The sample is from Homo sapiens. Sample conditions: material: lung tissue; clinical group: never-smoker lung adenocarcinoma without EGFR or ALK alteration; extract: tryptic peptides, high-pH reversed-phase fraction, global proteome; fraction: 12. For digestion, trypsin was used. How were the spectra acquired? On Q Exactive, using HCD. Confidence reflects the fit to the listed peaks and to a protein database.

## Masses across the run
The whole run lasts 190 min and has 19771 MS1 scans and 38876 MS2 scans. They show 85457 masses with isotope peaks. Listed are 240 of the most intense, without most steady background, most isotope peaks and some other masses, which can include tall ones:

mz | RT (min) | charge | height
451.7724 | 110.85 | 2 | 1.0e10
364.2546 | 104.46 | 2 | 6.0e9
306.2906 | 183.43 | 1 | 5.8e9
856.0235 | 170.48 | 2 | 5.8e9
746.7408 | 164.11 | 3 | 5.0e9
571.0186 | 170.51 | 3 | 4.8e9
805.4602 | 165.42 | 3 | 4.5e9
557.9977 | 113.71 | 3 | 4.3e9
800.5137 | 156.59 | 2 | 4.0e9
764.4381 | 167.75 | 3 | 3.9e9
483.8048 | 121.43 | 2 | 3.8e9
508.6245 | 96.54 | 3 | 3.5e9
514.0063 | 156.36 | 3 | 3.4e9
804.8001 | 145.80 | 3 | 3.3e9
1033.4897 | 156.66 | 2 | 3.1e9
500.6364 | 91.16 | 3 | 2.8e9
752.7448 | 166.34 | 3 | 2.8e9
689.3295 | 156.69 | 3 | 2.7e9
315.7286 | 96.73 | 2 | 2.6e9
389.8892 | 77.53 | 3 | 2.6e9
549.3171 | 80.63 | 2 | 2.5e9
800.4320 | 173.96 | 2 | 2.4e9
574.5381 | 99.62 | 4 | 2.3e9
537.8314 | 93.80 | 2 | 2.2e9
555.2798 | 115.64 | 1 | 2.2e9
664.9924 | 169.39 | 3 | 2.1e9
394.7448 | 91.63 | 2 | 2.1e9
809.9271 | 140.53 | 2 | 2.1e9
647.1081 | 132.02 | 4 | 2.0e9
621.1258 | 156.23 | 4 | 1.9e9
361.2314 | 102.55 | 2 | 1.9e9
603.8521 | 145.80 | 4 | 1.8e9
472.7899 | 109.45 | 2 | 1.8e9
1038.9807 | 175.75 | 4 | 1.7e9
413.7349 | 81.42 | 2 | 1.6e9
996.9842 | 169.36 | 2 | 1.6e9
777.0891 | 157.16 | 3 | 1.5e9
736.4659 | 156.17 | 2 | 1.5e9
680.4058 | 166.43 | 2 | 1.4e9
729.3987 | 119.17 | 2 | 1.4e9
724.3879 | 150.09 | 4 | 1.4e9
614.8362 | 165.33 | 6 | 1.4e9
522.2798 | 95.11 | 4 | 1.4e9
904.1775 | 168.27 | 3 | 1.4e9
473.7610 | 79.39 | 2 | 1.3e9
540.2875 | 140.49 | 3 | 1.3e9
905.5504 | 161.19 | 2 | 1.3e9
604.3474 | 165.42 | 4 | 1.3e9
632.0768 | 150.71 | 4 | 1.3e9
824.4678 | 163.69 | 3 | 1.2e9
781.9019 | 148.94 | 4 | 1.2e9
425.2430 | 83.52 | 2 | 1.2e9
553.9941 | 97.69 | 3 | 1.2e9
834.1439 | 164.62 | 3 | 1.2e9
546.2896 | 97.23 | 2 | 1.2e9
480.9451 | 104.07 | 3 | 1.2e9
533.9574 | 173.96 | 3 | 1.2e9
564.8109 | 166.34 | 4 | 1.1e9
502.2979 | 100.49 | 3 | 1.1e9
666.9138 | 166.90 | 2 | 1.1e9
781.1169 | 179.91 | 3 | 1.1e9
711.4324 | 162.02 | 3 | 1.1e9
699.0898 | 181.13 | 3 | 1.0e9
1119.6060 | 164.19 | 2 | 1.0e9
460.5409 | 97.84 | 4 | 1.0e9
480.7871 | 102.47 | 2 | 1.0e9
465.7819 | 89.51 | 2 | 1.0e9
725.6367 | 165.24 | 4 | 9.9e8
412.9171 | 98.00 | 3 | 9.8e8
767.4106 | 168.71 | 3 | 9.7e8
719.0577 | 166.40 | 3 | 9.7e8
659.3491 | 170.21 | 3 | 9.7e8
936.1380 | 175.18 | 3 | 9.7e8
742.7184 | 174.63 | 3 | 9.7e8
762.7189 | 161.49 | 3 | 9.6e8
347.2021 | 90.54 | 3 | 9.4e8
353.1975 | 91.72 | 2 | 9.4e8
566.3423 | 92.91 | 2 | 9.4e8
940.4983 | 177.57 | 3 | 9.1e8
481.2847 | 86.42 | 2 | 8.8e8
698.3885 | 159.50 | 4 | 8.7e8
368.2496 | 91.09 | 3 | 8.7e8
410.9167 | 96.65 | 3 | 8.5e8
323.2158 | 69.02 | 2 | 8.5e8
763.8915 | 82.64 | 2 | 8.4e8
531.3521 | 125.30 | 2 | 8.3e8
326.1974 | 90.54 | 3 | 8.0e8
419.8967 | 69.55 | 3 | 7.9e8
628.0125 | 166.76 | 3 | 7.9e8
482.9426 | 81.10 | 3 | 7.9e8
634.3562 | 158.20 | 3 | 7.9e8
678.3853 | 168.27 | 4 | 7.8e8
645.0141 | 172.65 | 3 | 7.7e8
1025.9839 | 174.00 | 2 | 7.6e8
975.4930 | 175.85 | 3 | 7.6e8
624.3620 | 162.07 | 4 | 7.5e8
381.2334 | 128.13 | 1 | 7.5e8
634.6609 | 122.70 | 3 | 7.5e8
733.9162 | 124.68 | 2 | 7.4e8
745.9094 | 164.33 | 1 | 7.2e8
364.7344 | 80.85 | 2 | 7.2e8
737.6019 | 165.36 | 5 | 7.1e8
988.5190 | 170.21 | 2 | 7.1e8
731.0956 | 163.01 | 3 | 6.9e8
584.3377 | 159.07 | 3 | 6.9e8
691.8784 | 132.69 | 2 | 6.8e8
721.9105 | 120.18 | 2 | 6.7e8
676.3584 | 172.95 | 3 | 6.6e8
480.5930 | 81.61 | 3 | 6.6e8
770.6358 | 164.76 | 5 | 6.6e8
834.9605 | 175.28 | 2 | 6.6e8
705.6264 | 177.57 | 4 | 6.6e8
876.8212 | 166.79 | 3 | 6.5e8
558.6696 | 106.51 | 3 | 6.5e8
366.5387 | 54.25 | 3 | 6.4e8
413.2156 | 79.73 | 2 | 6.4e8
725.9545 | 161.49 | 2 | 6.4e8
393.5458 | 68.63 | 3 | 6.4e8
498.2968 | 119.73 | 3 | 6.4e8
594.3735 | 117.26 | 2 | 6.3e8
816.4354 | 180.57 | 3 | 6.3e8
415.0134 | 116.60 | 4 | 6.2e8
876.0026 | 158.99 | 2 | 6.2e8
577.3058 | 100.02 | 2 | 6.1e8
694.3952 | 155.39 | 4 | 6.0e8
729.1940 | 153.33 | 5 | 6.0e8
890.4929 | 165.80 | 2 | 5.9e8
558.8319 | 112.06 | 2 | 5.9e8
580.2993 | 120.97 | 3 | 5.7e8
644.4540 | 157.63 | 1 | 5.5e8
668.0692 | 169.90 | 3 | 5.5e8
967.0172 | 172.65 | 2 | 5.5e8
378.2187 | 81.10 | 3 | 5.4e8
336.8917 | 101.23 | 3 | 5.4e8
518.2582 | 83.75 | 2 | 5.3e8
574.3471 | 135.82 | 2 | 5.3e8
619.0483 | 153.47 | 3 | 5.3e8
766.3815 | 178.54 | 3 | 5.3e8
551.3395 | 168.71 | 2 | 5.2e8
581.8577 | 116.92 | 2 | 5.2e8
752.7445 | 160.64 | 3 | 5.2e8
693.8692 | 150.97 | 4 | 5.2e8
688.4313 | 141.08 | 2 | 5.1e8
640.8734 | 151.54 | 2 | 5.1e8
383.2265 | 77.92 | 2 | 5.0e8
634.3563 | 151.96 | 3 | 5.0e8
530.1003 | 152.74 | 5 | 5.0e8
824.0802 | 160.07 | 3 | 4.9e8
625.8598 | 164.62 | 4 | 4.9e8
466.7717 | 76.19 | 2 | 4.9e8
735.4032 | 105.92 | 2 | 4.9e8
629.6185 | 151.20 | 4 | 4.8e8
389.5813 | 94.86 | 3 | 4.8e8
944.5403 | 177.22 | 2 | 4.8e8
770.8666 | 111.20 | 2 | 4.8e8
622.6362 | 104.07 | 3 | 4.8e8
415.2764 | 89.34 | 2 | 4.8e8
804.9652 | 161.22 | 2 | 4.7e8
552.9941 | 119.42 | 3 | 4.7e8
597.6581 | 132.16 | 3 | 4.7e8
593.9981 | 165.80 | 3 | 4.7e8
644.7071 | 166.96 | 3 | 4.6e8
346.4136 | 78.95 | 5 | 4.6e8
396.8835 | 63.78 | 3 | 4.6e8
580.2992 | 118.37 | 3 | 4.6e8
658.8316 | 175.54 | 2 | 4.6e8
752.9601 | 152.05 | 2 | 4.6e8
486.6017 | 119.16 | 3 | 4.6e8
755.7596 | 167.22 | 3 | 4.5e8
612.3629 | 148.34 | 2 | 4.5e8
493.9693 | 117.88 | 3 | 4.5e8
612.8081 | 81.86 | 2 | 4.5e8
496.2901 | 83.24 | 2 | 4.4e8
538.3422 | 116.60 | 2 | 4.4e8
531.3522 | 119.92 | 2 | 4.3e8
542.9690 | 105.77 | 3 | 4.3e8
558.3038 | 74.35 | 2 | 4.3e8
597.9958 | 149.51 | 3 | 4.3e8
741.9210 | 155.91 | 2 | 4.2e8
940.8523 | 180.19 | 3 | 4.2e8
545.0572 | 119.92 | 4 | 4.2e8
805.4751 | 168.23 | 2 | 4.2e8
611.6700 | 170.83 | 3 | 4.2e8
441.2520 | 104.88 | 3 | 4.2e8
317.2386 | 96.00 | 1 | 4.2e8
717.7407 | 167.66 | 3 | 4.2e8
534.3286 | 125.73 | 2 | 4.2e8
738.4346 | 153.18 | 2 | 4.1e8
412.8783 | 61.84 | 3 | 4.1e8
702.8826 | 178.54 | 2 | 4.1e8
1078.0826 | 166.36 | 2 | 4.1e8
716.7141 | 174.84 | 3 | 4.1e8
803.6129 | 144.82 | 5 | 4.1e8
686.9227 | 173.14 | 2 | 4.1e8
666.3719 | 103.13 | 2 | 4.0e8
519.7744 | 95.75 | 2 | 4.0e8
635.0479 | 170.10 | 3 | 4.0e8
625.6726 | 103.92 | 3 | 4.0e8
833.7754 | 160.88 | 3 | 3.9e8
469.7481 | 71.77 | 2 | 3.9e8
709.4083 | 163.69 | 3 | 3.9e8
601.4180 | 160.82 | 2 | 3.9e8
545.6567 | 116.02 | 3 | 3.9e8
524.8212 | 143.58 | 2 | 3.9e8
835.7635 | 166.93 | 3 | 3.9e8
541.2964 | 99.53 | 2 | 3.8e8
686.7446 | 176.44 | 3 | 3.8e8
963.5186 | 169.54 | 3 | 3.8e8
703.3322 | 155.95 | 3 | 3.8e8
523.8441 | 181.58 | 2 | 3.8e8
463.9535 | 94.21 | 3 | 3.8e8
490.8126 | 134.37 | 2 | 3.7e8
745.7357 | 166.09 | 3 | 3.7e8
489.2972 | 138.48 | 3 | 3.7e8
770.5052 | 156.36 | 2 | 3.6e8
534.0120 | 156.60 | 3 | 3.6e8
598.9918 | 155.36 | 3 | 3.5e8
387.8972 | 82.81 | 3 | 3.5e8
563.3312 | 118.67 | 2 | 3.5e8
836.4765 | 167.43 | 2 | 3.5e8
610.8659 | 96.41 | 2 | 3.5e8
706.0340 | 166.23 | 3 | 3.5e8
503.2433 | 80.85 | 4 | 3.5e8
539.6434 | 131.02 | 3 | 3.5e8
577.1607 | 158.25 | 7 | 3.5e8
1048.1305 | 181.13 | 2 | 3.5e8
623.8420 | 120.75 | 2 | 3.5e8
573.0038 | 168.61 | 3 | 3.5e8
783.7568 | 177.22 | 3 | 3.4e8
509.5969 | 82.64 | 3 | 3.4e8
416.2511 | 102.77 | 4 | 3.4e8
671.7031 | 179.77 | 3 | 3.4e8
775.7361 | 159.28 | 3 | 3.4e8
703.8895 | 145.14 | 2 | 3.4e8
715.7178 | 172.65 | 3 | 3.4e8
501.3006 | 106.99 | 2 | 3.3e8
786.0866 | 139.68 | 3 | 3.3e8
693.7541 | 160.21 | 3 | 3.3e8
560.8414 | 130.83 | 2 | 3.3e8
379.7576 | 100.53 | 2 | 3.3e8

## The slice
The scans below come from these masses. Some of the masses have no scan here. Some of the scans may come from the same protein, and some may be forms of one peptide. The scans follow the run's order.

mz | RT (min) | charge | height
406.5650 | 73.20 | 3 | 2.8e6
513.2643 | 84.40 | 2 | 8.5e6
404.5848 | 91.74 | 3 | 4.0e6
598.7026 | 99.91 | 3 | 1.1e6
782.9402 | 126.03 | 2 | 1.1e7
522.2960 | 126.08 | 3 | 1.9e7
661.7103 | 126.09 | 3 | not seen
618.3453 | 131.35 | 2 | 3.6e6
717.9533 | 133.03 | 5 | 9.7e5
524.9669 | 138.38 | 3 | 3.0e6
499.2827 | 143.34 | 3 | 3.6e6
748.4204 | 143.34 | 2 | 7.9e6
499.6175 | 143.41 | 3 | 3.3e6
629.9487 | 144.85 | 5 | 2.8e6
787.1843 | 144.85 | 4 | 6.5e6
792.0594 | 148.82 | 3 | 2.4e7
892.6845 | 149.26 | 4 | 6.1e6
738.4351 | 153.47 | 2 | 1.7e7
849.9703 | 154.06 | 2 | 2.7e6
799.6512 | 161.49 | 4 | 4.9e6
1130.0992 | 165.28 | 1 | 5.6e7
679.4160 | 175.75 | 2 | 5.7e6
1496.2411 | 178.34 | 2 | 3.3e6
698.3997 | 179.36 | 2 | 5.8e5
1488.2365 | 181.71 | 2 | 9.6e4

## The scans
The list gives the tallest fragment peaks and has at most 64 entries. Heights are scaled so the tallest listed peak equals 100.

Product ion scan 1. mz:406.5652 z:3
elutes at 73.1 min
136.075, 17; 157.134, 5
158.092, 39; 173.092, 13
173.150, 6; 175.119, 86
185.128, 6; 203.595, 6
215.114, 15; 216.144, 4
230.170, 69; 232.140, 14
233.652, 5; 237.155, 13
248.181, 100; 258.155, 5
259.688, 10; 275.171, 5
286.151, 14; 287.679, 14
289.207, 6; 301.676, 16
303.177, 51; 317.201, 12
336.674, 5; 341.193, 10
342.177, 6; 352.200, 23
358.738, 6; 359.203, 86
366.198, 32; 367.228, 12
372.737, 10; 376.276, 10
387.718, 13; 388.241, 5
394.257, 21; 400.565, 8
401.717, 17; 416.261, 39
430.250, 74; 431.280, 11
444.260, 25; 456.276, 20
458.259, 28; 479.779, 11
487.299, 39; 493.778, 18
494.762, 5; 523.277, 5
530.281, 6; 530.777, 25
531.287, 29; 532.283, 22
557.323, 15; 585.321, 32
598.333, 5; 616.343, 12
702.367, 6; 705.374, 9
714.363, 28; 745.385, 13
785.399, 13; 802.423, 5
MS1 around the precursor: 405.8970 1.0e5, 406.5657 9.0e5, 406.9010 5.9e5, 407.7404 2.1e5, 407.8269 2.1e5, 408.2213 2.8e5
Assignment: (tmt)-SREEALAGR
Chance of being right: 99%
Fragment annotation:
175.12,y(1)
232.14,y(2)
303.18,y(3)
416.26,y(4)
487.30,y(5)
616.34,y(6)
745.39,y(7)
317.20,b(1)
237.16,b(2)++
301.68,b(3)++
366.20,b(4)++
802.42,b(5)
401.72,b(5)++
458.26,b(6)++
493.78,b(7)++
158.09,y(1)-NH3
215.11,y(2)-NH3
286.15,y(3)-NH3
598.33,y(6)-H2O
456.28,b(2)-NH3
585.32,b(3)-NH3
714.36,b(4)-NH3
785.40,b(5)-NH3
289.21,a(1)
400.57,precursor-H2O+++
157.13,int. AL-CO
185.13,int. AL
230.17,intact tag

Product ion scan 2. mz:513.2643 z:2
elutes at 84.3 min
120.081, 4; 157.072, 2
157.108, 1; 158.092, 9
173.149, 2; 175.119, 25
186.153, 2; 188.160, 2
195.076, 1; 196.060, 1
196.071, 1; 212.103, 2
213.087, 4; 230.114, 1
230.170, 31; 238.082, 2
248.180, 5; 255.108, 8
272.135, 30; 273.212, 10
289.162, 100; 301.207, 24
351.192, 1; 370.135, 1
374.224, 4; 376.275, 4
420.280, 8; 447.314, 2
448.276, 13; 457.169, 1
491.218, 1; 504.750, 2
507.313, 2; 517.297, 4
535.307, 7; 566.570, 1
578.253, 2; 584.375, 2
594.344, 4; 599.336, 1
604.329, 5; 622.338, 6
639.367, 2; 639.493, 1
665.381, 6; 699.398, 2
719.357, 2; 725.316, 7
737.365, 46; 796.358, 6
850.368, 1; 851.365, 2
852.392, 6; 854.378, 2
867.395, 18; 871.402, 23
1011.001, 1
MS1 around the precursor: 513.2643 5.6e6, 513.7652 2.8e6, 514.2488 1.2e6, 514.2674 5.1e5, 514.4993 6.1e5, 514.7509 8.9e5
Assignment: (tmt)-AFSSDNR
Chance of being right: 99%
Fragment annotation:
175.12,y(1)
289.16,y(2)
491.22,y(4)
578.25,y(5)
725.32,y(6)
301.21,b(1)
448.28,b(2)
535.31,b(3)
622.34,b(4)
737.37,b(5)
157.11,y(1)-H2O
158.09,y(1)-NH3
272.14,y(2)-NH3
517.30,b(3)-H2O
604.33,b(4)-H2O
719.36,b(5)-H2O
273.21,a(1)
420.28,a(2)
507.31,a(3)
594.34,a(4)
504.75,precursor-NH3++
120.08,Imm-F
230.17,intact tag

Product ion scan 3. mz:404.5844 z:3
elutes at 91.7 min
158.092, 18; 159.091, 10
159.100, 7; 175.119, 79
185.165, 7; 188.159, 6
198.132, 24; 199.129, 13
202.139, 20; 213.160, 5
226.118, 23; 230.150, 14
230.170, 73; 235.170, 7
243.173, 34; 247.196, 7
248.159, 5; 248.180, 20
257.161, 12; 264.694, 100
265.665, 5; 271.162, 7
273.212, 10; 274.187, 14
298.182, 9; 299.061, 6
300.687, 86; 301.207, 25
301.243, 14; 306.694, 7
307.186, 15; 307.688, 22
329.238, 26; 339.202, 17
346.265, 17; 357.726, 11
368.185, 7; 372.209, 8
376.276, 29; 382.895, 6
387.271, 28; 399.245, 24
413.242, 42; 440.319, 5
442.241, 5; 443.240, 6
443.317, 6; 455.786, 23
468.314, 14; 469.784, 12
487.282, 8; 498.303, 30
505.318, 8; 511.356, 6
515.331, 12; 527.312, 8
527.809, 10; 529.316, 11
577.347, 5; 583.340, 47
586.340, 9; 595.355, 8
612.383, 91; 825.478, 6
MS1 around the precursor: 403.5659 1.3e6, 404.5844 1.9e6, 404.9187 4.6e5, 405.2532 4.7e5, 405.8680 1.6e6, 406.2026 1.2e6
Assignment: (tmt)-VRDPQLVR
Chance of being right: 99%
Fragment annotation:
175.12,y(1)
274.19,y(2)
387.27,y(3)
515.33,y(4)
612.38,y(5)
306.69,y(5)++
329.24,b(1)
243.17,b(2)++
300.69,b(3)++
825.48,b(5)
413.24,b(5)++
469.78,b(6)++
158.09,y(1)-NH3
257.16,y(2)-NH3
498.30,y(4)-NH3
595.36,y(5)-NH3
298.18,y(5)-NH3++
468.31,b(2)-NH3
583.34,b(3)-NH3
301.24,a(1)
185.17,int. LV-CO
213.16,int. LV
226.12,int. PQ
339.20,int. PQL
230.17,intact tag

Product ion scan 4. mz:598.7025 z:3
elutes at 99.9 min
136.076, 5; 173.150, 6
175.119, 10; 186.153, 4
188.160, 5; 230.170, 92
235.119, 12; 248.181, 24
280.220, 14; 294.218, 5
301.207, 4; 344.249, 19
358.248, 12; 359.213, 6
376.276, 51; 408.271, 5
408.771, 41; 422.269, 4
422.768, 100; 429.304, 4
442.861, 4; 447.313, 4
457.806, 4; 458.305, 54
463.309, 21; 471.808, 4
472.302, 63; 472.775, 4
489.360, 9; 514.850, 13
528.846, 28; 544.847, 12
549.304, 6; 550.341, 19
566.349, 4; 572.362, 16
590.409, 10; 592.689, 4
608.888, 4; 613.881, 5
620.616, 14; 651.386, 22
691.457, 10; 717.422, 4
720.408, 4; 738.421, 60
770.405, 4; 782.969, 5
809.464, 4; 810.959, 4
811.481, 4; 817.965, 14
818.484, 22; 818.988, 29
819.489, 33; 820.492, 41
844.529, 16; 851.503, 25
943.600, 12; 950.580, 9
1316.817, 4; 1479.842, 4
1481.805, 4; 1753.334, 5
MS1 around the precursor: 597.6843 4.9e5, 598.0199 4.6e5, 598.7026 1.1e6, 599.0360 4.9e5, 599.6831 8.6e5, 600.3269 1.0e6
Assignment: (tmt)-K(tmt)QEVISTSSK(tmt)
Chance of being right: 99%
Fragment annotation:
376.28,y(1)
463.31,y(2)
550.34,y(3)
651.39,y(4)
738.42,y(5)
851.50,y(6)
950.58,y(7)
294.22,b(1)++
358.25,b(2)++
844.53,b(3)
422.77,b(3)++
943.60,b(4)
472.30,b(4)++
528.85,b(5)++
572.36,b(6)++
720.41,y(5)-H2O
613.88,b(7)-H2O++
230.17,intact tag

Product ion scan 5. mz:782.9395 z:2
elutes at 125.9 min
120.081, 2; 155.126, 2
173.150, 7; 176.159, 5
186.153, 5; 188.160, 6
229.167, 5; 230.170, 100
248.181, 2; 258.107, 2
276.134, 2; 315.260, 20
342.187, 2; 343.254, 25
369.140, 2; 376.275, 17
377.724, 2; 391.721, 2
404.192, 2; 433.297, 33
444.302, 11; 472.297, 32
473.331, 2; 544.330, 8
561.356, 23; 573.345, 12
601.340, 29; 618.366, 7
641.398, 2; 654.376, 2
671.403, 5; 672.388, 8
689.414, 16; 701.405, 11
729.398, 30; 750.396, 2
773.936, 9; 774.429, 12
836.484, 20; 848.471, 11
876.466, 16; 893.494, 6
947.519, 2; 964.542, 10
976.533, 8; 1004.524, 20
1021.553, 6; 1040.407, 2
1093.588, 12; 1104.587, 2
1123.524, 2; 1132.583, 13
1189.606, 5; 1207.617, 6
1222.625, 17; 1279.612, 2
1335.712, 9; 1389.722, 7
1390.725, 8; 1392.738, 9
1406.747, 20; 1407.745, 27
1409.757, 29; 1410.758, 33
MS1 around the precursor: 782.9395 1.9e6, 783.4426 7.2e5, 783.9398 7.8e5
Assignment: (tmt)-LEEQFQQGK(tmt)
Chance of being right: 99%
Fragment annotation:
376.28,y(1)
433.30,y(2)
561.36,y(3)
689.41,y(4)
836.48,y(5)
964.54,y(6)
1093.59,y(7)
1222.63,y(8)
343.25,b(1)
472.30,b(2)
601.34,b(3)
729.40,b(4)
876.47,b(5)
1004.52,b(6)
1132.58,b(7)
1189.61,b(8)
544.33,y(3)-NH3
671.40,y(4)-H2O
672.39,y(4)-NH3
947.52,y(6)-NH3
315.26,a(1)
444.30,a(2)
573.35,a(3)
701.41,a(4)
848.47,a(5)
976.53,a(6)
1104.59,a(7)
773.94,precursor-H2O++
774.43,precursor-NH3++
258.11,int. EQ
276.13,int. QF
404.19,int. QFQ
120.08,Imm-F
230.17,intact tag

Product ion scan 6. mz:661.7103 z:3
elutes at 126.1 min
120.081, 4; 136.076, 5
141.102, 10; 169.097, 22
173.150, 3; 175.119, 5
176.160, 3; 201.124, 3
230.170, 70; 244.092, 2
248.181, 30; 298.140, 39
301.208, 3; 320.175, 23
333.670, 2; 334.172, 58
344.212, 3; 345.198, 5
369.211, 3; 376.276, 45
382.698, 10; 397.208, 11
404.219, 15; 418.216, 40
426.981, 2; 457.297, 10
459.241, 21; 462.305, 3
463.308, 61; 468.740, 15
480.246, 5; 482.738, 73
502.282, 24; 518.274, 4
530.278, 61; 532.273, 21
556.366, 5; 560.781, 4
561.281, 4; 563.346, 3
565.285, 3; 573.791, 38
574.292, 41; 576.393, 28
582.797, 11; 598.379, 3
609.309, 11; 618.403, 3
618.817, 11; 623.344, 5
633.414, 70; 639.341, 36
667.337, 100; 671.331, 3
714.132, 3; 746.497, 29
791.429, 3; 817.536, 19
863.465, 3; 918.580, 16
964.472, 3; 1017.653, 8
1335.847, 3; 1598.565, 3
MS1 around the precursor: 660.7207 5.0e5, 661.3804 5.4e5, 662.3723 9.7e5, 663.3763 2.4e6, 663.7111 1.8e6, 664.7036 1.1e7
Assignment: (tmt)-DNAHPAEVTALGISK(tmt) via the M+2 peak
Chance of being right: 99%
Fragment annotation:
376.28,y(1)
463.31,y(2)
576.39,y(3)
633.41,y(4)
746.50,y(5)
817.54,y(6)
918.58,y(7)
1017.65,y(8)
345.20,b(1)
459.24,b(2)
530.28,b(3)
667.34,b(4)
334.17,b(4)++
382.70,b(5)++
418.22,b(6)++
964.47,b(7)
482.74,b(7)++
532.27,b(8)++
582.80,b(9)++
573.79,b(9)-H2O++
609.31,b(10)-H2O++
502.28,a(3)
639.34,a(4)
141.10,int. PA-CO
169.10,int. PA
201.12,int. VT
298.14,int. PAE
397.21,int. PAEV
230.17,intact tag
574.29,b(9)-H2O++ 13C

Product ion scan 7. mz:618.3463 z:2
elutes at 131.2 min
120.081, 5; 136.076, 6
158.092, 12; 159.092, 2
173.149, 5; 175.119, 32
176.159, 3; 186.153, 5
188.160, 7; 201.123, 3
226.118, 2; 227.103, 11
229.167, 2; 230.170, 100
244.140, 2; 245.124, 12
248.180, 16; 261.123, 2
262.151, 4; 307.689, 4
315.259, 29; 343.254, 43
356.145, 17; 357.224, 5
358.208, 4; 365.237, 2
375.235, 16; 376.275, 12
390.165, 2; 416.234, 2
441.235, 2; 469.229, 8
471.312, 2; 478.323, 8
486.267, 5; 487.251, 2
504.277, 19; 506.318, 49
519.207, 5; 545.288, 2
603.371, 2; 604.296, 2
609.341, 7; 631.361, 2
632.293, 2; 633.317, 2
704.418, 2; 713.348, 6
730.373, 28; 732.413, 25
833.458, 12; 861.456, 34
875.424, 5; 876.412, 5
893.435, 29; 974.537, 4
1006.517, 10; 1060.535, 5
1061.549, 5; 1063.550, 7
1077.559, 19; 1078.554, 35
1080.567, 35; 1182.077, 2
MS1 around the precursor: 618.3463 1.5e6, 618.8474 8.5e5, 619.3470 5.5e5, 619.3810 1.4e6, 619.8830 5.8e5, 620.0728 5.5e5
Assignment: (tmt)-IYPEELSR
Chance of being right: 99%
Fragment annotation:
175.12,y(1)
262.15,y(2)
375.24,y(3)
504.28,y(4)
633.32,y(5)
730.37,y(6)
893.44,y(7)
343.25,b(1)
506.32,b(2)
603.37,b(3)
732.41,b(4)
861.46,b(5)
974.54,b(6)
158.09,y(1)-NH3
244.14,y(2)-H2O
245.12,y(2)-NH3
357.22,y(3)-H2O
358.21,y(3)-NH3
486.27,y(4)-H2O
487.25,y(4)-NH3
713.35,y(6)-NH3
875.42,y(7)-H2O
876.41,y(7)-NH3
315.26,a(1)
478.32,a(2)
704.42,a(4)
833.46,a(5)
609.34,precursor-H2O++
201.12,int. LS
227.10,int. PE
261.12,int. YP
356.15,int. PEE
390.17,int. YPE
469.23,int. PEEL
519.21,int. YPEE
136.08,Imm-Y
230.17,intact tag

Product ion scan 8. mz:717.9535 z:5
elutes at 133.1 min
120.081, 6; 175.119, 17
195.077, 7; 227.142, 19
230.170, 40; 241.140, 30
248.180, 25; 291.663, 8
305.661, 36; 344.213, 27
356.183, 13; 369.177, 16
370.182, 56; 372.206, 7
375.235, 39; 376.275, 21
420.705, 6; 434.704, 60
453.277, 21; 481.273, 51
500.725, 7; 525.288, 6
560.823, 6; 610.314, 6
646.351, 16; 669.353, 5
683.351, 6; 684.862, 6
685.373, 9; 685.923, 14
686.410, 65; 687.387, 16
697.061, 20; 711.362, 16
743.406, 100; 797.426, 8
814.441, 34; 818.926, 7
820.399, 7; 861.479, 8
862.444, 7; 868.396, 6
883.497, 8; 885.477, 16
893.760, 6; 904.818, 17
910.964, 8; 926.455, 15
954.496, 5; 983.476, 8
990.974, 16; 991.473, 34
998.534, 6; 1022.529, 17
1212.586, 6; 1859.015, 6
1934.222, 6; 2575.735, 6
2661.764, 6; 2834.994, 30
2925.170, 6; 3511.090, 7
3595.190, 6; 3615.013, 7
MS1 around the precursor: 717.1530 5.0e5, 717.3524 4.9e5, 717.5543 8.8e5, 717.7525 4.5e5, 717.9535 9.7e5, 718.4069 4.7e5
Assignment: (tmt)-NHEEEMNALRGQVGGEINVEM(ox)DAAPGVDLSR via the M+3 peak
Chance of being right: 85%
Could also be: other 15%
Fragment annotation:
175.12,y(1)
375.24,y(3)
646.35,y(6)
743.41,y(7)
372.21,y(7)++
814.44,y(8)
885.48,y(9)
344.21,b(1)
481.27,b(2)
241.14,b(2)++
610.31,b(3)
305.66,b(3)++
370.18,b(4)++
868.40,b(5)
434.70,b(5)++
926.46,b(15)++
990.97,b(16)++
983.48,y(10)-NH3
1212.59,y(12)-CH4SO
453.28,a(2)
369.18,int. PGVD
230.17,intact tag
991.47,b(16)++ 13C

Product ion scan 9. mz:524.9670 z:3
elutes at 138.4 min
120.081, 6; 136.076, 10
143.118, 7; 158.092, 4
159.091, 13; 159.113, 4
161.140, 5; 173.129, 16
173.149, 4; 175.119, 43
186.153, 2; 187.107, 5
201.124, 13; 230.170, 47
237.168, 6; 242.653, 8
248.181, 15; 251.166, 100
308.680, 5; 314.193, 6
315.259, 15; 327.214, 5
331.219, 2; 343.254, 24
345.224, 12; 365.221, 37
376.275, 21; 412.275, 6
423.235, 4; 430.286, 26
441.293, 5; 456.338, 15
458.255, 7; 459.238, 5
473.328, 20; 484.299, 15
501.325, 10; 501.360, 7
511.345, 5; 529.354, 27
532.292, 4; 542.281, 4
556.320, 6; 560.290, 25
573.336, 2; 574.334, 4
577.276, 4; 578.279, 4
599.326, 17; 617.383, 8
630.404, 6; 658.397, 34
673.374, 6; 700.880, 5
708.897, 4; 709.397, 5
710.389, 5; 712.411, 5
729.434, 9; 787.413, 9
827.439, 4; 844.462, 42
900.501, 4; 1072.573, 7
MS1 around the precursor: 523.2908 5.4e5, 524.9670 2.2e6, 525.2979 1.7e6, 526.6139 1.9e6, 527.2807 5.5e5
Assignment: (tmt)-LSVEADIN(deam)GLRR
Chance of being right: 99%
Fragment annotation:
175.12,y(1)
331.22,y(2)
501.33,y(4)
251.17,y(4)++
308.68,y(5)++
365.22,y(6)++
458.26,y(8)++
343.25,b(1)
430.29,b(2)
529.35,b(3)
658.40,b(4)
729.43,b(5)
844.46,b(6)
1072.57,b(8)
158.09,y(1)-NH3
314.19,y(2)-NH3
484.30,y(4)-NH3
242.65,y(4)-NH3++
599.33,y(5)-NH3
712.41,y(6)-NH3
827.44,y(7)-NH3
412.28,b(2)-H2O
511.35,b(3)-H2O
315.26,a(1)
501.36,a(3)
630.40,a(4)
159.11,int. SV-CO
187.11,int. SV
327.21,int. GLR
230.17,intact tag

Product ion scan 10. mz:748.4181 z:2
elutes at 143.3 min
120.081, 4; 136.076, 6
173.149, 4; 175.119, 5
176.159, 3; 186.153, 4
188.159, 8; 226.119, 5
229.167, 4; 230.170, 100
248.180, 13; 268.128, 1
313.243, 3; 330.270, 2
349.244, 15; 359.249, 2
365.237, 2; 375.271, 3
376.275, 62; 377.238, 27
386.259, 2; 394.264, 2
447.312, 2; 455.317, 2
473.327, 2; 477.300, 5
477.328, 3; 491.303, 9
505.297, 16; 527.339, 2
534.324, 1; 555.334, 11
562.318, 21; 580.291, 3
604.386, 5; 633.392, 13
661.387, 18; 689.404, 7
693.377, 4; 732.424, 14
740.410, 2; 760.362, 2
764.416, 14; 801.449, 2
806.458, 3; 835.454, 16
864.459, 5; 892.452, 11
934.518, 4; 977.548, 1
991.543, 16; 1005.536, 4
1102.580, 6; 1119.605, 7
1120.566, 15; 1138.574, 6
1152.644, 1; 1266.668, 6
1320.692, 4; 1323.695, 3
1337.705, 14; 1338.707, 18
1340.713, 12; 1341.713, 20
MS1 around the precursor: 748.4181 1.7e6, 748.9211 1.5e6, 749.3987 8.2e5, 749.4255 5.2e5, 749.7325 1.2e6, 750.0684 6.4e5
Assignment: (tmt)-FQGVAC(cam)LDK(tmt)
Chance of being right: 99%
Fragment annotation:
376.28,y(1)
491.30,y(2)
604.39,y(3)
764.42,y(4)
835.45,y(5)
934.52,y(6)
991.54,y(7)
1119.61,y(8)
377.24,b(1)
505.30,b(2)
562.32,b(3)
661.39,b(4)
732.42,b(5)
892.45,b(6)
1005.54,b(7)
1120.57,b(8)
359.25,y(1)-NH3
1102.58,y(8)-NH3
349.24,a(1)
477.30,a(2)
534.32,a(3)
633.39,a(4)
864.46,a(6)
977.55,a(7)
120.08,Imm-F
230.17,intact tag

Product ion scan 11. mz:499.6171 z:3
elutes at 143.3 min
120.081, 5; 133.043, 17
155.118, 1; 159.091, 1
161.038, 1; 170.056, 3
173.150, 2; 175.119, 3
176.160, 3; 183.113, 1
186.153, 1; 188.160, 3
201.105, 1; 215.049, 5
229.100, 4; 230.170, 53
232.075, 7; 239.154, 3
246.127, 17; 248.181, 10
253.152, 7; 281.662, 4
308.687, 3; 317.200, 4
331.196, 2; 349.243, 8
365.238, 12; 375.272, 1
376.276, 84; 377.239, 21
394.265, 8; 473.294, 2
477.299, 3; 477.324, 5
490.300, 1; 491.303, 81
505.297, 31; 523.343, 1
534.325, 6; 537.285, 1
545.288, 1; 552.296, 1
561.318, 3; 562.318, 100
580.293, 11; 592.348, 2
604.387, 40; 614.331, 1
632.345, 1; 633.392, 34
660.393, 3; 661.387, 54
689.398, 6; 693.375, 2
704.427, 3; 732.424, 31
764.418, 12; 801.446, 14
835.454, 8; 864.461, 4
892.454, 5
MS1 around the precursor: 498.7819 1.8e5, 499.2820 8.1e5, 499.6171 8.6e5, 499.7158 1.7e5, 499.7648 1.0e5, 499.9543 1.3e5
Assignment: (tmt)-FQGVAC(cam)LDK(tmt) via the M+1 peak
Chance of being right: 99%
Fragment annotation:
376.28,y(1)
491.30,y(2)
604.39,y(3)
764.42,y(4)
835.45,y(5)
377.24,b(1)
505.30,b(2)
562.32,b(3)
661.39,b(4)
732.42,b(5)
892.45,b(6)
473.29,y(2)-H2O
545.29,b(3)-NH3
349.24,a(1)
477.30,a(2)
534.33,a(3)
633.39,a(4)
704.43,a(5)
864.46,a(6)
232.08,int. AC(cam)
120.08,Imm-F
133.04,Imm-C(cam)
230.17,intact tag

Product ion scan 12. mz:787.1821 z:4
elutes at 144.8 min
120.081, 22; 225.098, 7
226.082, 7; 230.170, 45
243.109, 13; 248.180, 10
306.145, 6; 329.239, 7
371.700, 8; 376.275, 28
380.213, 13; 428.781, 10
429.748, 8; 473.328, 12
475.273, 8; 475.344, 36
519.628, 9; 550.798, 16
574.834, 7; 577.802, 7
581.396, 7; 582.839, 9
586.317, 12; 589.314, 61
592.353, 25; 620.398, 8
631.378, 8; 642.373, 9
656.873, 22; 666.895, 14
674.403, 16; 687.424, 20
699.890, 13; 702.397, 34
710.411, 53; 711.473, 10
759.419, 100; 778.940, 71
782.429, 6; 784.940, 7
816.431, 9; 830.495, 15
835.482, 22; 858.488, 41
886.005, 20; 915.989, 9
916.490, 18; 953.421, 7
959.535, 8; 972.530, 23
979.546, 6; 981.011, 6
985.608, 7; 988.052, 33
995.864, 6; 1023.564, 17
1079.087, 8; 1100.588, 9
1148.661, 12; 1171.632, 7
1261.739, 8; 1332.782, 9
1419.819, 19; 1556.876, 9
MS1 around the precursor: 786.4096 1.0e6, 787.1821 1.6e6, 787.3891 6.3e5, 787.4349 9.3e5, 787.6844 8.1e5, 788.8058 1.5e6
Assignment: (tmt)-GSTNLGVNQAGFTLHSAIYAARPDVK(tmt)
Chance of being right: 99%
Fragment annotation:
376.28,y(1)
475.34,y(2)
687.42,y(4)
1148.66,y(8)
574.83,y(8)++
1261.74,y(9)
631.38,y(9)++
1332.78,y(10)
666.90,y(10)++
1419.82,y(11)
710.41,y(11)++
1556.88,y(12)
778.94,y(12)++
519.63,y(12)+++
835.48,y(13)++
886.01,y(14)++
959.54,y(15)++
988.05,y(16)++
1023.56,y(17)++
475.27,b(3)
589.31,b(4)
702.40,b(5)
759.42,b(6)
858.49,b(7)
972.53,b(8)
1100.59,b(9)
1171.63,b(10)
979.55,y(16)-NH3++
1079.09,y(18)-NH3++
674.40,a(5)
830.50,a(7)
225.10,int. HS
243.11,int. NQ
306.15,int. GFT
120.08,Imm-F
230.17,intact tag

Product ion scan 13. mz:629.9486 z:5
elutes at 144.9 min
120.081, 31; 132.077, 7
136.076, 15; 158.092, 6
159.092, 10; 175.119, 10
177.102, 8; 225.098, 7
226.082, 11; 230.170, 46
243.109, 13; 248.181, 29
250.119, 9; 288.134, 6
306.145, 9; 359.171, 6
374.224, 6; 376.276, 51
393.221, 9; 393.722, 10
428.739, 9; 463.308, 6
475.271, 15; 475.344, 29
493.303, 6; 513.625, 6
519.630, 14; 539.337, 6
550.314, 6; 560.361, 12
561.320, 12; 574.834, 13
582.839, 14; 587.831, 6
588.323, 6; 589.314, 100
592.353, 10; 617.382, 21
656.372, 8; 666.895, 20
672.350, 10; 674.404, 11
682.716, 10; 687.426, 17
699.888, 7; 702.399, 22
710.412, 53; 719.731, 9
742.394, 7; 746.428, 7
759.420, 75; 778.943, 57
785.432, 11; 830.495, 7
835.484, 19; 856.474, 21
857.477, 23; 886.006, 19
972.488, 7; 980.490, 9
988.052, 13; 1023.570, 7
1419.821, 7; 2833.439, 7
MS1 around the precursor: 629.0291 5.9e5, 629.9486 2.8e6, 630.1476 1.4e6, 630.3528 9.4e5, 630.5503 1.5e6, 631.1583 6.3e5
Same neutral mass as scan 12, in a different charge state and at about the same time. The peaks in common include that scan's y(11), y(11)++, y(12)++, y(12)+++, y(13)++, y(14)++, y(16)++ and y(17)++.
Assignment: (tmt)-GSTNLGVNQAGFTLHSAIYAARPDVK(tmt)
Chance of being right: 99%
Fragment annotation:
376.28,y(1)
475.34,y(2)
687.43,y(4)
493.30,y(7)++
574.83,y(8)++
666.90,y(10)++
1419.82,y(11)
710.41,y(11)++
778.94,y(12)++
519.63,y(12)+++
835.48,y(13)++
886.01,y(14)++
988.05,y(16)++
1023.57,y(17)++
682.72,y(17)+++
374.22,b(2)
475.27,b(3)
589.31,b(4)
702.40,b(5)
759.42,b(6)
742.39,b(6)-NH3
561.32,a(4)
674.40,a(5)
225.10,int. HS
243.11,int. NQ
288.13,int. GFT-H2O
306.15,int. GFT
120.08,Imm-F
136.08,Imm-Y
230.17,intact tag
Further peaks fit a co-eluting peptide: (tmt)-EAGAGGLAIAVEGPSK(tmt), 3+, precursor 629.03. Ions: y(2) 463.31, y(3) 560.36, y(4) 617.38, b(6) 672.35, y(5) 746.43, b(7) 785.43, b(8) 856.47

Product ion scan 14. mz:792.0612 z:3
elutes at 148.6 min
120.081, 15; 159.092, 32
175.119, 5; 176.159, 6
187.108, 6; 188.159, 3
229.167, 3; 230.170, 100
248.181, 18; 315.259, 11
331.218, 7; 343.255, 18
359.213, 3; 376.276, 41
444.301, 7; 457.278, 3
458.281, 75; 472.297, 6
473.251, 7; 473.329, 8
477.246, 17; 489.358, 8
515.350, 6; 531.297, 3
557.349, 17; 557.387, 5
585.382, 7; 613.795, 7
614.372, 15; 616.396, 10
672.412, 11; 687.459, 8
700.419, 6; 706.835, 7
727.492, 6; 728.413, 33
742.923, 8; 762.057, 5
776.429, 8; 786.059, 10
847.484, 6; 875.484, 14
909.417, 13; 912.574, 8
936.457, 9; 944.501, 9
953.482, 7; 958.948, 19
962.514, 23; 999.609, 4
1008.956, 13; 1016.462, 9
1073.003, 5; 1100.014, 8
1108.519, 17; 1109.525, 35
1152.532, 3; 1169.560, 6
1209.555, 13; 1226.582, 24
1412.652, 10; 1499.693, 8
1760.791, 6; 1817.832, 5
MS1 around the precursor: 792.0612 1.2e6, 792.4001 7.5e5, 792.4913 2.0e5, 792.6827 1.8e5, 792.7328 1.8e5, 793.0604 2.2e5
Assignment: (tmt)-LDVGNFSWGSEC(cam)C(cam)TRK(tmt)
Chance of being right: 99%
Fragment annotation:
376.28,y(1)
953.48,y(5)
477.25,y(5)++
1169.56,y(7)
1226.58,y(8)
613.80,y(8)++
1412.65,y(9)
706.84,y(9)++
1499.69,y(10)
1760.79,y(12)
1817.83,y(13)
909.42,y(13)++
958.95,y(14)++
1016.46,y(15)++
343.26,b(1)
458.28,b(2)
557.35,b(3)
614.37,b(4)
728.41,b(5)
875.48,b(6)
962.51,b(7)
515.35,y(2)-NH3
616.40,y(3)-NH3
776.43,y(4)-NH3
936.46,y(5)-NH3
1152.53,y(7)-NH3
1209.56,y(8)-NH3
944.50,b(7)-H2O
315.26,a(1)
700.42,a(5)
847.48,a(6)
786.06,precursor-H2O+++
120.08,Imm-F
159.09,Imm-W
230.17,intact tag

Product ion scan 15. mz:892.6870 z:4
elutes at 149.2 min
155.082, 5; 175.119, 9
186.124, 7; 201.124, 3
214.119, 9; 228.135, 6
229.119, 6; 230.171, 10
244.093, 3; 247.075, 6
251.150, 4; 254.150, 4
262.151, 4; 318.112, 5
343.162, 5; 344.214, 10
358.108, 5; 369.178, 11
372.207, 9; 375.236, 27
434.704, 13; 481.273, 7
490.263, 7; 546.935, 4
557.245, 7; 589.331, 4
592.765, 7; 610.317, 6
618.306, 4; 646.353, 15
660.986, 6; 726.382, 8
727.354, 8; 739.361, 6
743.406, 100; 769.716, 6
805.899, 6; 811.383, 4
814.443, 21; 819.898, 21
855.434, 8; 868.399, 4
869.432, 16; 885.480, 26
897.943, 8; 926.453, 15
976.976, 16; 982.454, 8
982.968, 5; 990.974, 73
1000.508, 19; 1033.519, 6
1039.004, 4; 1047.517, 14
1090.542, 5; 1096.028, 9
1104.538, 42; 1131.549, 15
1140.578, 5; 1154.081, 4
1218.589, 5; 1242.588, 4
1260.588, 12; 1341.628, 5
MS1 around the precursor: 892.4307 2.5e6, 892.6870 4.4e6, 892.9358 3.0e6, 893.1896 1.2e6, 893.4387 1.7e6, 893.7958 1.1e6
Assignment: (tmt)-NHEEEMNALRGQVGGEINVEMDAAPGVDLSR via the M+1 peak
Chance of being right: 99%
Fragment annotation:
175.12,y(1)
262.15,y(2)
375.24,y(3)
490.26,y(4)
589.33,y(5)
646.35,y(6)
743.41,y(7)
372.21,y(7)++
814.44,y(8)
885.48,y(9)
1000.51,y(10)
1131.55,y(11)
1260.59,y(12)
344.21,b(1)
481.27,b(2)
610.32,b(3)
739.36,b(4)
868.40,b(5)
434.70,b(5)++
557.25,b(7)++
592.77,b(8)++
727.35,b(10)++
819.90,b(12)++
546.94,b(12)+++
869.43,b(13)++
897.94,b(14)++
926.45,b(15)++
990.97,b(16)++
660.99,b(16)+++
1047.52,b(17)++
1104.54,b(18)++
1154.08,b(19)++
769.72,b(19)+++
1218.59,b(20)++
1341.63,b(22)++
726.38,y(7)-NH3
1242.59,y(12)-H2O
811.38,b(12)-NH3++
982.45,b(16)-NH3++
1039.00,b(17)-NH3++
1096.03,b(18)-NH3++
155.08,int. PG
186.12,int. NV-CO
201.12,int. LS
214.12,int. NV
228.14,int. QV
229.12,int. VE
244.09,int. GGE
247.08,int. MD
254.15,int. PGV
318.11,int. MDA
343.16,int. NVE
369.18,int. PGVD
230.17,intact tag

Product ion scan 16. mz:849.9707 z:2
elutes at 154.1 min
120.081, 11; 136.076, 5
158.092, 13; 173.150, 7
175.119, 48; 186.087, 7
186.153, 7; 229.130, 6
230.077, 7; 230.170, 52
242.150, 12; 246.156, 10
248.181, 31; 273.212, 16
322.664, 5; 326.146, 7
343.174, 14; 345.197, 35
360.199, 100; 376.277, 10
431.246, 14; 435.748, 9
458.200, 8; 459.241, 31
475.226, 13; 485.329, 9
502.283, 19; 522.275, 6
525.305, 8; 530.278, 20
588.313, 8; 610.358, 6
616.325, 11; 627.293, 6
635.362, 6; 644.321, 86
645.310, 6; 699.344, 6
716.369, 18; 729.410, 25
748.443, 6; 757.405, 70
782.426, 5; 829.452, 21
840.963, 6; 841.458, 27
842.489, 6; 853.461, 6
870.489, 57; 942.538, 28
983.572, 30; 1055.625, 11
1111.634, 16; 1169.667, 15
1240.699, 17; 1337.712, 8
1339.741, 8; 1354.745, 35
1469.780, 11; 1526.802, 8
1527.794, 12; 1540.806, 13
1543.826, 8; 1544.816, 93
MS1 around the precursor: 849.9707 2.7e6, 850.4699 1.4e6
Assignment: (tmt)-DNANILLQIDNAR
Chance of being right: 99%
Fragment annotation:
175.12,y(1)
246.16,y(2)
360.20,y(3)
475.23,y(4)
588.31,y(5)
716.37,y(6)
829.45,y(7)
942.54,y(8)
1055.63,y(9)
1169.67,y(10)
1240.70,y(11)
1354.75,y(12)
345.20,b(1)
459.24,b(2)
530.28,b(3)
644.32,b(4)
757.41,b(5)
870.49,b(6)
983.57,b(7)
1111.63,b(8)
1339.74,b(10)
158.09,y(1)-NH3
229.13,y(2)-NH3
343.17,y(3)-NH3
458.20,y(4)-NH3
699.34,y(6)-NH3
1337.71,y(12)-NH3
627.29,b(4)-NH3
853.46,b(6)-NH3
431.25,a(2)
502.28,a(3)
616.33,a(4)
729.41,a(5)
842.49,a(6)
840.96,precursor-H2O++
841.46,precursor-NH3++
186.09,int. NA
230.08,int. DN
242.15,int. LQ
230.17,intact tag

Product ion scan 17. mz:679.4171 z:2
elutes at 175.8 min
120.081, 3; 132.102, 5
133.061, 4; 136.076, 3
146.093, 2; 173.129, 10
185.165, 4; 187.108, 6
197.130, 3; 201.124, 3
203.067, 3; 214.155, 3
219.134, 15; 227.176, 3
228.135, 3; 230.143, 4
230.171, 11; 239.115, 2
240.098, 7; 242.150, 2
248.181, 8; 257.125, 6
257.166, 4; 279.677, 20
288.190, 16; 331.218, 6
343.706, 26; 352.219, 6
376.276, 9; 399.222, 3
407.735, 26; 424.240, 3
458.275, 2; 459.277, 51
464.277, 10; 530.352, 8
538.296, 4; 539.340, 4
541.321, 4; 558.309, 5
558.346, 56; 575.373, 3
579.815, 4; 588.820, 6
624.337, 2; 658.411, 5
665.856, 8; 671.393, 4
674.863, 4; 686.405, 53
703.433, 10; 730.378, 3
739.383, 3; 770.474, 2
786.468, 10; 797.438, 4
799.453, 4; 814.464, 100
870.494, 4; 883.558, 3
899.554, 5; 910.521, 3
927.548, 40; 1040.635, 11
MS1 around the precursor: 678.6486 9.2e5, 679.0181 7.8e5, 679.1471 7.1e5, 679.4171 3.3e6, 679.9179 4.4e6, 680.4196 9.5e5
Assignment: (tmt)-TQVQQLLVSI
Chance of being right: 99%
Fragment annotation:
132.10,y(1)
219.13,y(2)
899.55,y(8)
331.22,b(1)
459.28,b(2)
558.35,b(3)
686.41,b(4)
814.46,b(5)
927.55,b(6)
1040.64,b(7)
201.12,y(2)-H2O
541.32,b(3)-NH3
797.44,b(5)-NH3
910.52,b(6)-NH3
530.35,a(3)
658.41,a(4)
786.47,a(5)
187.11,int. VS
214.16,int. QL-CO
227.18,int. LL
228.14,int. QV
242.15,int. QL
257.13,int. QQ
230.17,intact tag

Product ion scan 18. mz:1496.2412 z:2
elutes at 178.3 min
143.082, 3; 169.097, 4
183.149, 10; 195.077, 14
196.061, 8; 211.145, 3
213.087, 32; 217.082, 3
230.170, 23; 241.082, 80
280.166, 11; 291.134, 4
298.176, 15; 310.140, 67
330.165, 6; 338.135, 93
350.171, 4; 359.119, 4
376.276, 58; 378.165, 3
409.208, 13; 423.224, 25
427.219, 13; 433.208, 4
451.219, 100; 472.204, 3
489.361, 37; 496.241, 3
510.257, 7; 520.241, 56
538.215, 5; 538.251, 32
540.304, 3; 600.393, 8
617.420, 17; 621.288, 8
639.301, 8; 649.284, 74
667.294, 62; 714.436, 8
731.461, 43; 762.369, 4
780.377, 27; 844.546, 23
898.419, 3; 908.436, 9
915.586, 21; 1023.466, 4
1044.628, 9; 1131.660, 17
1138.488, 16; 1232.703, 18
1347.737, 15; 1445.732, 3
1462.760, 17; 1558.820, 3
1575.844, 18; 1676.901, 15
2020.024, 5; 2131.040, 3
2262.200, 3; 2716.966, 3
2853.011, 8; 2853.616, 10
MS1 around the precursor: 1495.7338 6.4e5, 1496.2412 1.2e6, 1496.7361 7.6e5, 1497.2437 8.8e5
Assignment: (ac)-M(ox)DPLSELQDDLTLDDTSEALNQLK(tmt)
Chance of being right: 90%
Fragment annotation:
376.28,y(1)
489.36,y(2)
617.42,y(3)
731.46,y(4)
844.55,y(5)
915.59,y(6)
1044.63,y(7)
1131.66,y(8)
1232.70,y(9)
1347.74,y(10)
1462.76,y(11)
1575.84,y(12)
1676.90,y(13)
2020.02,y(16)
600.39,y(3)-NH3
714.44,y(4)-NH3
1445.73,y(11)-NH3
1558.82,y(12)-NH3
241.08,b(2)-CH4SO
338.14,b(3)-CH4SO
451.22,b(4)-CH4SO
538.25,b(5)-CH4SO
667.29,b(6)-CH4SO
780.38,b(7)-CH4SO
908.44,b(8)-CH4SO
1023.47,b(9)-CH4SO
1138.49,b(10)-CH4SO
280.17,int. PLS-H2O
298.18,int. PLS
330.17,int. LSE
359.12,int. QDD
427.22,int. PLSE
472.20,int. LQDD
540.30,int. PLSEL
230.17,intact tag

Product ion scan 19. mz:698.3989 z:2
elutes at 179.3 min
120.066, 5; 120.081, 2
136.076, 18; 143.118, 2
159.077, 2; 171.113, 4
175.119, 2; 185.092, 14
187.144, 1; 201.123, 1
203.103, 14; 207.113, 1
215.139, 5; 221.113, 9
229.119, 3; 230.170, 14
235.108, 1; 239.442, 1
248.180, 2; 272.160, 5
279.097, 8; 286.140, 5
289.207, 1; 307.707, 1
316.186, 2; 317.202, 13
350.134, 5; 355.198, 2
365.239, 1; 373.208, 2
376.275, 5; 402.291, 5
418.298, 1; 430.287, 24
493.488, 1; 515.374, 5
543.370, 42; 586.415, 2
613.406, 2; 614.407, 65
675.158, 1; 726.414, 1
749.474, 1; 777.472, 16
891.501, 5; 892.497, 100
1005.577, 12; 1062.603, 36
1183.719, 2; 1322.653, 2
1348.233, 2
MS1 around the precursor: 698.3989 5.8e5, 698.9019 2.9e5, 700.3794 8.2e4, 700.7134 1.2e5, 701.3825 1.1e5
Assignment: (tmt)-SLLAYDLGLTT
Chance of being right: 99%
Fragment annotation:
120.07,y(1)
221.11,y(2)
317.20,b(1)
430.29,b(2)
543.37,b(3)
614.41,b(4)
777.47,b(5)
892.50,b(6)
1005.58,b(7)
1062.60,b(8)
203.10,y(2)-H2O
316.19,y(3)-H2O
373.21,y(4)-H2O
289.21,a(1)
402.29,a(2)
515.37,a(3)
586.42,a(4)
749.47,a(5)
143.12,int. LG-CO
171.11,int. LG
187.14,int. LT-CO
201.12,int. DL-CO
207.11,int. AY-CO
215.14,int. LT
229.12,int. DL
235.11,int. AY
272.16,int. GLT
279.10,int. YD
286.14,int. DLG
350.13,int. AYD
136.08,Imm-Y
230.17,intact tag

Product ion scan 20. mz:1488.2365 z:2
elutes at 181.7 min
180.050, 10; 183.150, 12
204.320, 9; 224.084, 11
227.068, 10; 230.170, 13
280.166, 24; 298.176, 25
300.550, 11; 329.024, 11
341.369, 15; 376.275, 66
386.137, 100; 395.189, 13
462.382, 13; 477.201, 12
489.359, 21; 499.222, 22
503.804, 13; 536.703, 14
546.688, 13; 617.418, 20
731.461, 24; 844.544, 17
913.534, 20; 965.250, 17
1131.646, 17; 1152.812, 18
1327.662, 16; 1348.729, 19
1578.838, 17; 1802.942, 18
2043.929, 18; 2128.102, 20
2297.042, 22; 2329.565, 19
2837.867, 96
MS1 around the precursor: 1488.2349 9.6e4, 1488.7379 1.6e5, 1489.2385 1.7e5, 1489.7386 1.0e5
Relative to scan 18, this peptide measures about 16.01 Da lighter. Shared peaks include scan 18's y(1), y(2), y(3), y(4), y(5) and y(8).
Assignment: (ac)-MDPLSELQDDLTLDDTSEALNQLK(tmt)
Chance of being right: 90%
Fragment annotation:
376.28,y(1)
489.36,y(2)
617.42,y(3)
731.46,y(4)
844.54,y(5)
1131.65,y(8)
386.14,b(3)
499.22,b(4)
280.17,int. PLS-H2O
298.18,int. PLS
230.17,intact tag

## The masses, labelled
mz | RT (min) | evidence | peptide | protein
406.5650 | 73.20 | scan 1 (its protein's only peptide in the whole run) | (tmt)-SREEALAGR | CCDC61 (rests on one peptide)
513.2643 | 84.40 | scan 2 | (tmt)-AFSSDNR | RACK1
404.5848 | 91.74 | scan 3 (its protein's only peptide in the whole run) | (tmt)-VRDPQLVR | RASGRP2 (rests on one peptide)
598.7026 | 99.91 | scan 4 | (tmt)-K(tmt)QEVISTSSK(tmt) | RACK1
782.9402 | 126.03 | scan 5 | (tmt)-LEEQFQQGK(tmt) | RPS8
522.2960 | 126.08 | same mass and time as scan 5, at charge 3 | (tmt)-LEEQFQQGK(tmt) | RPS8
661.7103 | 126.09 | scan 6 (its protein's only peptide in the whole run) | (tmt)-DNAHPAEVTALGISK(tmt) via the M+2 peak | WDFY3 (rests on one peptide)
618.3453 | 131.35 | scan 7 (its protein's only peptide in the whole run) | (tmt)-IYPEELSR | PODN (rests on one peptide)
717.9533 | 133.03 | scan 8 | (tmt)-NHEEEMNALRGQVGGEINVEM(ox)DAAPGVDLSR via the M+3 peak | KRT17 (or a close relative), a contaminant
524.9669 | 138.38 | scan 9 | (tmt)-LSVEADIN(deam)GLRR | KRT17 (or a close relative), a contaminant
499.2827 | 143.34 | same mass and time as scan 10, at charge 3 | (tmt)-FQGVAC(cam)LDK(tmt) | MNDA
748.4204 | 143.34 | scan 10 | (tmt)-FQGVAC(cam)LDK(tmt) | MNDA
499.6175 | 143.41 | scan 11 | (tmt)-FQGVAC(cam)LDK(tmt) via the M+1 peak | MNDA
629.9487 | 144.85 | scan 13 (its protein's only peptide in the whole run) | (tmt)-GSTNLGVNQAGFTLHSAIYAARPDVK(tmt) | ADD1 (rests on one peptide)
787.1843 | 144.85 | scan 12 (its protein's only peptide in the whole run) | (tmt)-GSTNLGVNQAGFTLHSAIYAARPDVK(tmt) | ADD1 (rests on one peptide)
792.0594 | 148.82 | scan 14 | (tmt)-LDVGNFSWGSEC(cam)C(cam)TRK(tmt) | RPS8
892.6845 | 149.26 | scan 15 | (tmt)-NHEEEMNALRGQVGGEINVEMDAAPGVDLSR via the M+1 peak | KRT17 (or a close relative), a contaminant
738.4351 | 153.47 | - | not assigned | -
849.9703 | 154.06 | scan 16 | (tmt)-DNANILLQIDNAR | KRT17 (or a close relative), a contaminant
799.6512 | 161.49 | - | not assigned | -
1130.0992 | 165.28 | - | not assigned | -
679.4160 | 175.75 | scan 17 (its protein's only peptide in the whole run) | (tmt)-TQVQQLLVSI | HEXB (rests on one peptide)
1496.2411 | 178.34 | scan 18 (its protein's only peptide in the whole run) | (ac)-M(ox)DPLSELQDDLTLDDTSEALNQLK(tmt) | ARHGAP1 (rests on one peptide)
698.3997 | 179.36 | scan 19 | (tmt)-SLLAYDLGLTT | MNDA
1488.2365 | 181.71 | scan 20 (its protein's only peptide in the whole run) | (ac)-MDPLSELQDDLTLDDTSEALNQLK(tmt) | ARHGAP1 (rests on one peptide)

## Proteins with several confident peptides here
- Scans 2 and 4: 2 peptides of Small ribosomal subunit protein RACK1 (RACK1, P63244). These scans cover residues 112-118 and 271-280 of its 317 residues.
- Scans 5 and 14: 2 peptides of Small ribosomal subunit protein eS8 (RPS8, P62241). These scans cover residues 60-75 and 162-170 of its 208 residues.
- Scans 8, 9, 15 and 16: 3 peptides of Keratin, type I cytoskeletal 17 (KRT17, Q04695), a common contaminant. These scans cover residues 151-163, 181-192 and 221-251 of its 432 residues. 1 of the peptides could also come from a close relative.
- Scans 10, 11 and 19: 2 peptides of Myeloid cell nuclear differentiation antigen (MNDA, P41218). These scans cover residues 27-37 and 56-64 of its 407 residues.